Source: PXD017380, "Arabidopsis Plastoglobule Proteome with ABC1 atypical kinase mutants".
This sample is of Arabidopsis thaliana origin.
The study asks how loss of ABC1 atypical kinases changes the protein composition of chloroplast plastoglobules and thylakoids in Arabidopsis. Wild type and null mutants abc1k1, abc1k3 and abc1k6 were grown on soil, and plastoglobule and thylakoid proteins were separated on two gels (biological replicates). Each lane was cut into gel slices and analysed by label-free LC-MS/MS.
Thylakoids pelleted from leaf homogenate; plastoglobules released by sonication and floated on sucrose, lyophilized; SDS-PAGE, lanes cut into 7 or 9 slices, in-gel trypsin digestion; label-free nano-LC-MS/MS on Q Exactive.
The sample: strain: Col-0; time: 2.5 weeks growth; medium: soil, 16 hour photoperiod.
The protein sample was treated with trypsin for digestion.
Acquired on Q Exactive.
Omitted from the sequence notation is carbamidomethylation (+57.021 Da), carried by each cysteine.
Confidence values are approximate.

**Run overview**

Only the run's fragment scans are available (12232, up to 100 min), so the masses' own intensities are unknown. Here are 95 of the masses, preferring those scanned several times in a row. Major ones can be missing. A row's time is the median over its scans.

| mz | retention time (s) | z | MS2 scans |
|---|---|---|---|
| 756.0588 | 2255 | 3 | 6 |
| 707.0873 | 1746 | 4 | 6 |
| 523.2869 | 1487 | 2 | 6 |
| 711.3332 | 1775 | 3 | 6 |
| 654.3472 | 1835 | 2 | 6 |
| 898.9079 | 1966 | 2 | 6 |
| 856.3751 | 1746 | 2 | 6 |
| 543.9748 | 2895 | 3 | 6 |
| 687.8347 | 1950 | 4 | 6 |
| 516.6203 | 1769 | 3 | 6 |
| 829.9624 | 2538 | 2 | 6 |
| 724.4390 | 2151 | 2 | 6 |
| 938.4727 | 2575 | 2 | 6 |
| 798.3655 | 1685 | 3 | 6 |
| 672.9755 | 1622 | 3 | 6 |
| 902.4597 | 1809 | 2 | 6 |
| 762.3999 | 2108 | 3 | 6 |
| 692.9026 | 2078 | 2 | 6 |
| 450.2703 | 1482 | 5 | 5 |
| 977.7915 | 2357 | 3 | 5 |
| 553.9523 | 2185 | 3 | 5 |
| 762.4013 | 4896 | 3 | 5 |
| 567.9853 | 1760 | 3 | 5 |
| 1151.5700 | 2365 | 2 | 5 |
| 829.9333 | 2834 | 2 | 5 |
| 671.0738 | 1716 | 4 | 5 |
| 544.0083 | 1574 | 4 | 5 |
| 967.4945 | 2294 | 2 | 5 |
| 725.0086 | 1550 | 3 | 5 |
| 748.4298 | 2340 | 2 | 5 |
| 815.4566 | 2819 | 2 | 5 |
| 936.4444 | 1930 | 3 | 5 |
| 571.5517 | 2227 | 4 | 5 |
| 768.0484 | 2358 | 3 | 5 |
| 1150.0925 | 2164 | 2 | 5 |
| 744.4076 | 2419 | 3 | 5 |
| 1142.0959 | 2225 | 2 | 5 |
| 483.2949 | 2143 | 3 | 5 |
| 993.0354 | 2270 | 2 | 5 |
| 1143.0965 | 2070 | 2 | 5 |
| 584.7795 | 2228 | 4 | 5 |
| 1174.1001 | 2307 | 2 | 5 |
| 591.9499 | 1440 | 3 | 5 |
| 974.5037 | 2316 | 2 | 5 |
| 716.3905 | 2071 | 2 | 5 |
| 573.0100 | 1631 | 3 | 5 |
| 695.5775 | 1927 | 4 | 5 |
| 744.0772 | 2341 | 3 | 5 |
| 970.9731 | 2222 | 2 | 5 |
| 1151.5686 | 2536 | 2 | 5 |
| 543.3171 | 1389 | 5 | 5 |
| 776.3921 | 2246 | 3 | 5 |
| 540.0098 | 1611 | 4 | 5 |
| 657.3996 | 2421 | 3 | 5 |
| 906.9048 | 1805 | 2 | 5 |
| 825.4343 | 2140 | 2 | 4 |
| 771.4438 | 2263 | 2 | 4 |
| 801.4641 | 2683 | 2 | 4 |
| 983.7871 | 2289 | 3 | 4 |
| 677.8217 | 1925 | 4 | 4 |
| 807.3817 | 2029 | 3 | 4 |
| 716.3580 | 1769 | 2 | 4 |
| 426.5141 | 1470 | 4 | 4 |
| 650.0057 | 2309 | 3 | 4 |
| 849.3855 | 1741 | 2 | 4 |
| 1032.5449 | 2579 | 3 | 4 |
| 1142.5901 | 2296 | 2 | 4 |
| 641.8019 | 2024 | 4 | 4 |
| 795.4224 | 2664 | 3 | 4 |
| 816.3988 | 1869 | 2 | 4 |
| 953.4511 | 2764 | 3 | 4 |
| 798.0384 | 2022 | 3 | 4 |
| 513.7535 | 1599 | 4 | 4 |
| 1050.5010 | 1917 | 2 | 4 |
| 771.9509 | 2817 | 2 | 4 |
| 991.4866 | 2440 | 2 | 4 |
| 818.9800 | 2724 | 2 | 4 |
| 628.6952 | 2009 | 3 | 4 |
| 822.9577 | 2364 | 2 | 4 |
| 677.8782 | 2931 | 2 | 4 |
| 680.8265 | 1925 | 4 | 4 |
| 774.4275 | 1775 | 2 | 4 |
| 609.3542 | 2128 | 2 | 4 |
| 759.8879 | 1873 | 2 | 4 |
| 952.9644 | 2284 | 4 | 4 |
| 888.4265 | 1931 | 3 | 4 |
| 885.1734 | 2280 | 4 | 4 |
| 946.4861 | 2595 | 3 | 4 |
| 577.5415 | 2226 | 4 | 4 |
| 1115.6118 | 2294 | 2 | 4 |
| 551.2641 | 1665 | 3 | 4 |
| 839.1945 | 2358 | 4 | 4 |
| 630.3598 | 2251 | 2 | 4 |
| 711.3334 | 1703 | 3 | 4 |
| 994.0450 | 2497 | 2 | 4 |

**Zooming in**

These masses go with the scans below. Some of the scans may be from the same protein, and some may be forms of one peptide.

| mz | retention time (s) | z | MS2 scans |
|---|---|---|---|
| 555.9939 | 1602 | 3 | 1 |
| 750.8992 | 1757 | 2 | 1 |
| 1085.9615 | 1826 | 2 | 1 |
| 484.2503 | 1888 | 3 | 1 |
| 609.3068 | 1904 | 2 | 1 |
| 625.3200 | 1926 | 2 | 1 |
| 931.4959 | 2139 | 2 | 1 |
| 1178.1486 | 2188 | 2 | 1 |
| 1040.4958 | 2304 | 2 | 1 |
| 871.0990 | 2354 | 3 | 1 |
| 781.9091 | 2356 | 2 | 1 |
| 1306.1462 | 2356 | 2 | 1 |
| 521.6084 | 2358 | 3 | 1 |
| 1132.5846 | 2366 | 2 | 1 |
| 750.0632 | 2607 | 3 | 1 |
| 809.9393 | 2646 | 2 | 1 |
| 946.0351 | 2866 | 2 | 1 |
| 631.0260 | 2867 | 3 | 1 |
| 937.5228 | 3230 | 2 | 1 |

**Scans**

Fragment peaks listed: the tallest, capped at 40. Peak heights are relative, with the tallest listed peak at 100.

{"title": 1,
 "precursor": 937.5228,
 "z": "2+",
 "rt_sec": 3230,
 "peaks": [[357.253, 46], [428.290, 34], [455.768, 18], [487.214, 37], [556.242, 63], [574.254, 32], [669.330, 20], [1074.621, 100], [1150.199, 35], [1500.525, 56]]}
Proposed peptides:
1. [-17.0265]-QDLFSLLGVDYVIAPLK (probable)
Fragment matches: y3+ (357.253) | y4+ (428.290) | y10+ (1074.621) | b4+ (487.214) | b5+ (574.254) | b5-H2O+ (556.242) | b6-H2O+ (669.330)

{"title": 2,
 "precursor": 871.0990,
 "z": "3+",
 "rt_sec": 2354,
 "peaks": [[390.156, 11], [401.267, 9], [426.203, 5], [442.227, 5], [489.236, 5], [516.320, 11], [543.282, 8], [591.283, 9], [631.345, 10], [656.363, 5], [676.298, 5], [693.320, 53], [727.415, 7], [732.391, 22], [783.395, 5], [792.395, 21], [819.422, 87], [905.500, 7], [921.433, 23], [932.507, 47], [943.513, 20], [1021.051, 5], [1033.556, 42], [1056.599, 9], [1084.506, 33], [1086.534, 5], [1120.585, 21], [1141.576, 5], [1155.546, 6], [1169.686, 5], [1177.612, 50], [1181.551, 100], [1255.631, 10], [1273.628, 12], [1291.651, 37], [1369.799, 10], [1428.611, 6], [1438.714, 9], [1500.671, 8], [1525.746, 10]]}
Proposed peptides:
1. LVNDTLATEESFNGSTLSTDDLLR (secure)
Fragment matches: y4+ (516.320) | y5+ (631.345) | y6+ (732.391) | y7+ (819.422) | y8+ (932.507) | y9+ (1033.556) | y10+ (1120.585) | y11+ (1177.612) | y12+ (1291.651) | y13+ (1438.714) | y14+ (1525.746) | b4+ (442.227) | b5+ (543.282) | b6+ (656.363) | b10+ (1086.534) | y12-H2O+ (1273.628) | b11-H2O+ (1155.546)
Probable second peptide in the scan: YVGGIEEDM[+15.9949]VDGFPYEVPEEYR/3 at m/z 870.39, with y5+ (693.320) | y6+ (792.395) | y7+ (921.433) | y9+ (1181.551) | b13+ (1428.611) | y12+ (1500.671)

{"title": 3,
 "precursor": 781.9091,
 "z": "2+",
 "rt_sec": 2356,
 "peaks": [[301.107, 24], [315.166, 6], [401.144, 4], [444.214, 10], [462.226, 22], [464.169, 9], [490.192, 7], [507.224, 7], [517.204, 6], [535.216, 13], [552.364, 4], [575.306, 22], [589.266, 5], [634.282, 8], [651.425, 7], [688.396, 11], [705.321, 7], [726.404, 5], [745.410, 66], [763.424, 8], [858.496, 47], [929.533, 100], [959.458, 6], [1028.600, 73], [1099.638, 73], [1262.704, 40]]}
Proposed peptides:
1. GDQYAVALGLLEEGK (secure)
Fragment matches: y5+ (575.306) | y6+ (688.396) | y7+ (745.410) | y8+ (858.496) | y9+ (929.533) | y10+ (1028.600) | y11+ (1099.638) | y12+ (1262.704) | b5+ (535.216) | b6+ (634.282) | b7+ (705.321) | y3-H2O+ (315.166) | y4-H2O+ (444.214) | b5-H2O+ (517.204) | a5+ (507.224)

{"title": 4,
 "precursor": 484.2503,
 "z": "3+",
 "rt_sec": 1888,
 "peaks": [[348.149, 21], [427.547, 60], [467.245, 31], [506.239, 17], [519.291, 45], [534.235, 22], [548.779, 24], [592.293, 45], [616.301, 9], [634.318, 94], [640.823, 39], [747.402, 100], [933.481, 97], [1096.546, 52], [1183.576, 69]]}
Proposed peptides:
1. GIPSYWIDSEKR (secure)
Fragment matches: y4+ (519.291) | y5+ (634.318) | y6+ (747.402) | y7+ (933.481) | y7++ (467.245) | y8+ (1096.546) | y8++ (548.779) | y9+ (1183.576) | y9++ (592.293) | y10++ (640.823) | y10+++ (427.547) | internal PSYW (534.235)

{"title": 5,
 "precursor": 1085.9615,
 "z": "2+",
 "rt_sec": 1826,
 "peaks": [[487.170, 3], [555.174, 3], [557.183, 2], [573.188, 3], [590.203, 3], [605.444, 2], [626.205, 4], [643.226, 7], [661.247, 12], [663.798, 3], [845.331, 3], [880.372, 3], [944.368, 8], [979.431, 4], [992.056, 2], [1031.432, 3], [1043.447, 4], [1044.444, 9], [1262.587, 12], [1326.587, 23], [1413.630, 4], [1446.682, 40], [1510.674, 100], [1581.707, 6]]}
Proposed peptides:
1. SSGDENAPSPSVVM[+15.9949]DSDFDAK (probable)
Fragment matches: y8+ (944.368) | y9+ (1043.447) | y12+ (1326.587) | y12++ (663.798) | y13+ (1413.630) | y14+ (1510.674) | y15+ (1581.707) | b6+ (590.203) | b7+ (661.247) | b9+ (845.331) | y8-CH4SO+ (880.372) | y12-CH4SO+ (1262.587) | y14-CH4SO+ (1446.682) | b6-NH3+ (573.188) | b7-H2O+ (643.226)

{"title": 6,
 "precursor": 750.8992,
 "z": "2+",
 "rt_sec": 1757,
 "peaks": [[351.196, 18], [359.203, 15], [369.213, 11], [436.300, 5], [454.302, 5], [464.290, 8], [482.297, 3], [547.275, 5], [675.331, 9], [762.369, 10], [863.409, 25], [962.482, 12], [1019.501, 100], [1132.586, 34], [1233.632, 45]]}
Proposed peptides:
1. GPITIGVTSGASTPDK (secure)
Fragment matches: y5+ (547.275) | y7+ (675.331) | y8+ (762.369) | y9+ (863.409) | y10+ (962.482) | y11+ (1019.501) | y12+ (1132.586) | y13+ (1233.632) | b4+ (369.213) | b5+ (482.297) | b5-H2O+ (464.290) | a5+ (454.302)

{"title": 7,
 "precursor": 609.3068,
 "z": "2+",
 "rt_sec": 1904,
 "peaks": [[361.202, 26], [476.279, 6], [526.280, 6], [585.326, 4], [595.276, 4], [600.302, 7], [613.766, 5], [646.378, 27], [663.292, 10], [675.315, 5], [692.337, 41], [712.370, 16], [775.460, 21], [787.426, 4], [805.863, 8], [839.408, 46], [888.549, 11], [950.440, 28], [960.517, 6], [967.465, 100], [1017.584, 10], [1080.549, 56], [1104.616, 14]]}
Proposed peptides:
1. HLQFPSFADR (secure)
Fragment matches: y6+ (692.337) | y7+ (839.408) | y8+ (967.465) | y9+ (1080.549) | b4+ (526.280) | y6-NH3+ (675.315) | y8-NH3+ (950.440) | b3-H2O+ (361.202) | precursor-H2O++ (600.302)

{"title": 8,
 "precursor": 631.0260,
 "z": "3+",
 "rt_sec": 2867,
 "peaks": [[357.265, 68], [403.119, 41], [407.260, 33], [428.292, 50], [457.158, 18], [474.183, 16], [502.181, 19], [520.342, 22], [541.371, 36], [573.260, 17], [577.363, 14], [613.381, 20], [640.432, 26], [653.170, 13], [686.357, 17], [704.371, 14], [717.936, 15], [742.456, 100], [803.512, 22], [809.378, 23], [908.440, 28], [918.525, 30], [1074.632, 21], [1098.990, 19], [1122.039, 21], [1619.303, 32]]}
Proposed peptides:
1. QDLFSLLGVDYVIAPLK (probable)
Fragment matches: y4+ (428.292) | y5+ (541.371) | y7+ (803.512) | y8+ (918.525) | y10+ (1074.632) | b6+ (704.371) | b6-H2O+ (686.357)

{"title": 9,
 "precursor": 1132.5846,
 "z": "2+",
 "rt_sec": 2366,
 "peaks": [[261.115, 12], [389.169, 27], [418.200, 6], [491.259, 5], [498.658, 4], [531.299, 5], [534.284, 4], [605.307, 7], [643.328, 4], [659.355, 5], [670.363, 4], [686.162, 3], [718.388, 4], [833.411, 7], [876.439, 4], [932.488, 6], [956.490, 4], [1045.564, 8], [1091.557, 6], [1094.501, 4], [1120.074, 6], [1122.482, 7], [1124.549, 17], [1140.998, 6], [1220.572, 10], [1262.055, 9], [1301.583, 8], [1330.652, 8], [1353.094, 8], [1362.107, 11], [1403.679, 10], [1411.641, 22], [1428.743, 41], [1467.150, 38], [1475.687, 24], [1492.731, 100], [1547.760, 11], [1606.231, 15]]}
Proposed peptides:
1. GVNFIQIPTTVM[+15.9949]AQVDSSVGGK (probable)
Fragment matches: y6+ (534.284) | y9+ (876.439) | y11+ (1094.501) | y15+ (1492.731) | b4+ (418.200) | b5+ (531.299) | b6+ (659.355) | y15-NH3+ (1475.687)

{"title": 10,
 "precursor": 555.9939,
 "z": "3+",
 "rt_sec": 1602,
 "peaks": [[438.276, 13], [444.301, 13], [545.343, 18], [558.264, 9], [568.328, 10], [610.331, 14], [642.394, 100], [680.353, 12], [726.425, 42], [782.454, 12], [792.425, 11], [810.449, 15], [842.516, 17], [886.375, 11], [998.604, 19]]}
Proposed peptides:
1. TISTKHGVSIPTVAVR (probable)
Fragment matches: y4+ (444.301) | y5+ (545.343) | y6+ (642.394) | y8+ (842.516) | y10+ (998.604) | y11++ (568.328) | y14++ (726.425)

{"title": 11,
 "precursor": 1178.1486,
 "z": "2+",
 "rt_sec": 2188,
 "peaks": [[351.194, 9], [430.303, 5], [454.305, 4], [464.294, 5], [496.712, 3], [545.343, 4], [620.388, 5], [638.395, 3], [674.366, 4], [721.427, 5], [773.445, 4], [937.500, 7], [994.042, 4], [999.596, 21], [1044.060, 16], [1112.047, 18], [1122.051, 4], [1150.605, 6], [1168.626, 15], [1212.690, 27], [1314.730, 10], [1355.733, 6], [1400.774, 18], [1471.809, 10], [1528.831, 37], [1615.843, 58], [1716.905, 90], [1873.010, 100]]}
Proposed peptides:
1. GPITIGVTSGASTPDKVVEDALVK via the M+1 peak (probable)
Fragment matches: y4+ (430.303) | y5+ (545.343) | y6+ (674.366) | y7+ (773.445) | y11+ (1212.690) | y13+ (1400.774) | y14+ (1471.809) | y15+ (1528.831) | y16+ (1615.843) | y17+ (1716.905) | y19+ (1873.010) | y21++ (1044.060) | b7+ (638.395) | b5-H2O+ (464.294) | b7-H2O+ (620.388) | b8-H2O+ (721.427) | precursor-H2O++ (1168.626)

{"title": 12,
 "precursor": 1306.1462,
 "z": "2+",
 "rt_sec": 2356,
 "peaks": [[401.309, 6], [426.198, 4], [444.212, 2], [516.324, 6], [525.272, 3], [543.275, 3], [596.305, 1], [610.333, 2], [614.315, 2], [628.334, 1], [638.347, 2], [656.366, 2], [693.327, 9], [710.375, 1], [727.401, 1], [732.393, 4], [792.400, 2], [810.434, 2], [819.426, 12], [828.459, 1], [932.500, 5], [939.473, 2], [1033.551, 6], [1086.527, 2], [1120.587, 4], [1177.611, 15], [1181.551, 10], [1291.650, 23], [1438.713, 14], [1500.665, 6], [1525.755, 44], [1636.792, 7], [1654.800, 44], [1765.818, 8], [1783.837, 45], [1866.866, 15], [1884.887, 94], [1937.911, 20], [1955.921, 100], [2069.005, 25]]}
Same neutral mass as scan 2, in a different charge state and at about the same time. Recurring here: scan 2's y7+, y8+, y9+, y10+, y11+, y12+, y13+ and y14+.
Proposed peptides:
1. LVNDTLATEESFNGSTLSTDDLLR (secure)
Fragment matches: y4+ (516.324) | y6+ (732.393) | y7+ (819.426) | y8+ (932.500) | y9+ (1033.551) | y10+ (1120.587) | y11+ (1177.611) | y12+ (1291.650) | y13+ (1438.713) | y14+ (1525.755) | y15+ (1654.800) | y16+ (1783.837) | y17+ (1884.887) | y18+ (1955.921) | y19+ (2069.005) | b5+ (543.275) | b6+ (656.366) | b7+ (727.401) | b8+ (828.459) | b10+ (1086.527) | y5-NH3+ (614.315) | y15-H2O+ (1636.792) | y16-H2O+ (1765.818) | y17-H2O+ (1866.866) | y18-H2O+ (1937.911) | b5-H2O+ (525.272) | b6-H2O+ (638.347) | b7-NH3+ (710.375) | b8-H2O+ (810.434) | b9-H2O+ (939.473) | internal NDTL (444.212)

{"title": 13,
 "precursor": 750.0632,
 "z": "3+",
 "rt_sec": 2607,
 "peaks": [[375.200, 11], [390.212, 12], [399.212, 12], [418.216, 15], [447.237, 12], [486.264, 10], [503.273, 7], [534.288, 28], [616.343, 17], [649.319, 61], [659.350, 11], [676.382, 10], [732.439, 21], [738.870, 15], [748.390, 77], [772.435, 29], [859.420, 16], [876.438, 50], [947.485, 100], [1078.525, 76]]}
Against scan 9, this peptide measures about 15.99 Da lighter. Recurring here: that scan's b6+, y6+ and y9+. Moved by the same mass: scan 9's y11+ to 1078.525.
Proposed peptides:
1. GVNFIQIPTTVMAQVDSSVGGK (probable)
Fragment matches: y6+ (534.288) | y7+ (649.319) | y8+ (748.390) | y9+ (876.438) | y10+ (947.485) | y11+ (1078.525) | y15++ (738.870) | b4+ (418.216) | b6+ (659.350) | b7+ (772.435) | y9-NH3+ (859.420) | a4+ (390.212)

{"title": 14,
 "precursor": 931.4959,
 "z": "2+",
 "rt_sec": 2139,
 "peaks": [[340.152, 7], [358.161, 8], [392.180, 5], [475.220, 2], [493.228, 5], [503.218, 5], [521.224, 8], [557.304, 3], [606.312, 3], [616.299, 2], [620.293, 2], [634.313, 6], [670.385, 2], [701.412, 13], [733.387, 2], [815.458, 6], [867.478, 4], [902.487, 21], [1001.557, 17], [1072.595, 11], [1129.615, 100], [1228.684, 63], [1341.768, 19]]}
Proposed peptides: unassigned

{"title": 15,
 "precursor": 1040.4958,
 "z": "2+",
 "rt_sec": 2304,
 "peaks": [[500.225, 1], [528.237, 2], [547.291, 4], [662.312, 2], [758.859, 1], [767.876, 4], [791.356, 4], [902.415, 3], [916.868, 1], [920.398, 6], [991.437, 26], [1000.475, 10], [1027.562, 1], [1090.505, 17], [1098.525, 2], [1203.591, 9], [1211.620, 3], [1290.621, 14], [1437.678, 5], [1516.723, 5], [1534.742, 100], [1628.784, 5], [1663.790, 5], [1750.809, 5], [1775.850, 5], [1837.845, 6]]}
Proposed peptides:
1. ELSSEPFSLVAEEDSGDLR (secure)
Fragment matches: y5+ (547.291) | y6+ (662.312) | y7+ (791.356) | y8+ (920.398) | y9+ (991.437) | y10+ (1090.505) | y11+ (1203.591) | y12+ (1290.621) | y13+ (1437.678) | y14+ (1534.742) | y14++ (767.876) | y15+ (1663.790) | y16+ (1750.809) | y17+ (1837.845) | y14-H2O+ (1516.723) | b5-H2O+ (528.237)

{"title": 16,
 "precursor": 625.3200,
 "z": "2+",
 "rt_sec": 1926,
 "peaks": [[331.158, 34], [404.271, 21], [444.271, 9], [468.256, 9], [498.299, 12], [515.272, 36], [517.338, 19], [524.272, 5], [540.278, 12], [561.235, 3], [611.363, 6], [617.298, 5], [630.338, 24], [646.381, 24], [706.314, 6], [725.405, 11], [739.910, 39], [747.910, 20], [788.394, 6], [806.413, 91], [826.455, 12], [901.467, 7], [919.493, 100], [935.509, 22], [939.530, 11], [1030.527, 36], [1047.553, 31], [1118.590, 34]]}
Proposed peptides:
1. MAQLCELTGVK (secure)
Fragment matches: y5+ (517.338) | y6+ (646.381) | y7+ (806.413) | y8+ (919.493) | y9+ (1047.553) | y9++ (524.272) | y10+ (1118.590) | y7-H2O+ (788.394) | y8-H2O+ (901.467) | y9-NH3+ (1030.527) | y9-H2O++ (515.272)

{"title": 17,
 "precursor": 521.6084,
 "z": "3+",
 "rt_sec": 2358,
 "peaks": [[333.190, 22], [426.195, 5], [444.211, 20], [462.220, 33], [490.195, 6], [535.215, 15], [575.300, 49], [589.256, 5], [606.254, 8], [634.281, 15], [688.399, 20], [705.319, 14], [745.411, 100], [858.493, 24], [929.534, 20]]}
Same neutral mass as scan 3, at another charge and at about the same time. Shared peaks include that scan's b5+, b6+, b7+, y5+, y7+, y8+ and y9+.
Proposed peptides:
1. GDQYAVALGLLEEGK (secure)
Fragment matches: y4+ (462.220) | y5+ (575.300) | y7+ (745.411) | y8+ (858.493) | y9+ (929.534) | b5+ (535.215) | b6+ (634.281) | b7+ (705.319) | y4-H2O+ (444.211)

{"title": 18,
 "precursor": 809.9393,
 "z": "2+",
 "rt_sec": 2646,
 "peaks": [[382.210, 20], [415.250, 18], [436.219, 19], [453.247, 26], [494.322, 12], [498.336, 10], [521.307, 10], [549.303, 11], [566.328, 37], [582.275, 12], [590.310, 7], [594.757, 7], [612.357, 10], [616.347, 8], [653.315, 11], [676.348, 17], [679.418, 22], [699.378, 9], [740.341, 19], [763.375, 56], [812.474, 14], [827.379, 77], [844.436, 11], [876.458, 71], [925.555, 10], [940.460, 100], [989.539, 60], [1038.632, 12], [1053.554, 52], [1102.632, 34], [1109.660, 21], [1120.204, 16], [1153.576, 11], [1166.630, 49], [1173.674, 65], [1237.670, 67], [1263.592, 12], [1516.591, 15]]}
Proposed peptides:
1. ANPVALLLSSAM[+15.9949]M[+15.9949]LR (secure)
Fragment matches: y4+ (582.275) | y5+ (653.315) | y6+ (740.341) | y7+ (827.379) | y8+ (940.460) | y9+ (1053.554) | y10+ (1166.630) | y11+ (1237.670) | b4+ (382.210) | b5+ (453.247) | b6+ (566.328) | b7+ (679.418) | y6-CH4SO+ (676.348) | y7-CH4SO+ (763.375) | y8-CH4SO+ (876.458) | y10-CH4SO+ (1102.632) | y11-CH4SO+ (1173.674) | b5-NH3+ (436.219) | b6-NH3+ (549.303)

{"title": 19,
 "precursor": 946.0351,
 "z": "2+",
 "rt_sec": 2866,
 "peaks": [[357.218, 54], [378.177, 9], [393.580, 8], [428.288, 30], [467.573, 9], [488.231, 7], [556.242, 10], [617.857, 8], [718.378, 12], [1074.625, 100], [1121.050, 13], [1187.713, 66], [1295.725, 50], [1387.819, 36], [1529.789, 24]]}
Proposed peptides:
1. QDLFSLLGVDYVIAPLK (probable)
Fragment matches: y4+ (428.288) | y10+ (1074.625) | y11+ (1187.713) | y13+ (1387.819)

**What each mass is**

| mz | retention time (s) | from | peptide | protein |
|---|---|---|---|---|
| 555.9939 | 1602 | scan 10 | TISTKHGVSIPTVAVR | hypothetical protein (A0A7G2EEC1) |
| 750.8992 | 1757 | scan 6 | GPITIGVTSGASTPDK | ISPH |
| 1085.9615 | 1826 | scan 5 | SSGDENAPSPSVVM[+15.9949]DSDFDAK | ISPH |
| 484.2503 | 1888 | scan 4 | GIPSYWIDSEKR | ISPH |
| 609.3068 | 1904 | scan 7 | HLQFPSFADR | IDH1 (or a close relative) |
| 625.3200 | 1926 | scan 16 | MAQLCELTGVK | hypothetical protein (A0A7G2EEC1) |
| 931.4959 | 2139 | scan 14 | unknown | - |
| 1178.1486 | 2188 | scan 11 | GPITIGVTSGASTPDKVVEDALVK via the M+1 peak | ISPH |
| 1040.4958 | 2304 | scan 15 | ELSSEPFSLVAEEDSGDLR | SAL1 |
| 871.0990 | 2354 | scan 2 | LVNDTLATEESFNGSTLSTDDLLR | SAL1 |
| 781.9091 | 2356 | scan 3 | GDQYAVALGLLEEGK | SAL1 |
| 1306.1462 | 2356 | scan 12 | LVNDTLATEESFNGSTLSTDDLLR | SAL1 |
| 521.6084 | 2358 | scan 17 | GDQYAVALGLLEEGK | SAL1 |
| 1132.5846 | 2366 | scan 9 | GVNFIQIPTTVM[+15.9949]AQVDSSVGGK | DHQS |
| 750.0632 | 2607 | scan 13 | GVNFIQIPTTVMAQVDSSVGGK | DHQS |
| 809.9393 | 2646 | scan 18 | ANPVALLLSSAM[+15.9949]M[+15.9949]LR | IDH1 (or a close relative) |
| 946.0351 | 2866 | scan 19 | QDLFSLLGVDYVIAPLK | transaldolase (F4IC59) |
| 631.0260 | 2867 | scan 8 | QDLFSLLGVDYVIAPLK | transaldolase (F4IC59) |
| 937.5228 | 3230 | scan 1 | [-17.0265]-QDLFSLLGVDYVIAPLK | transaldolase (F4IC59) |

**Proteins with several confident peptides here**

- Scans 2, 3, 12, 15 and 17: 3 peptides of 3'(2'),5'-bisphosphate nucleotidase 1 (SAL1, Q42546). These scans cover residues 60-78, 92-115 and 145-159 of its 353 residues.
- Scans 4, 5, 6 and 11: 4 peptides of 4-hydroxy-3-methylbut-2-enyl diphosphate reductase, chloroplastic (ISPH, Q94B35). These scans cover residues 40-60, 393-404 and 430-453 of its 466 residues.
- Scans 7 and 18: 2 peptides of Isocitrate dehydrogenase [NAD] regulatory subunit 1, mitochondrial (IDH1, Q8LFC0). These scans cover residues 306-330 of its 367 residues. Each could also come from a close relative.
- Scans 10 and 16: 2 peptides of hypothetical protein (AT9943_LOCUS7852, A0A7G2EEC1). These scans cover residues 233-243 and 303-318 of its 2252 residues.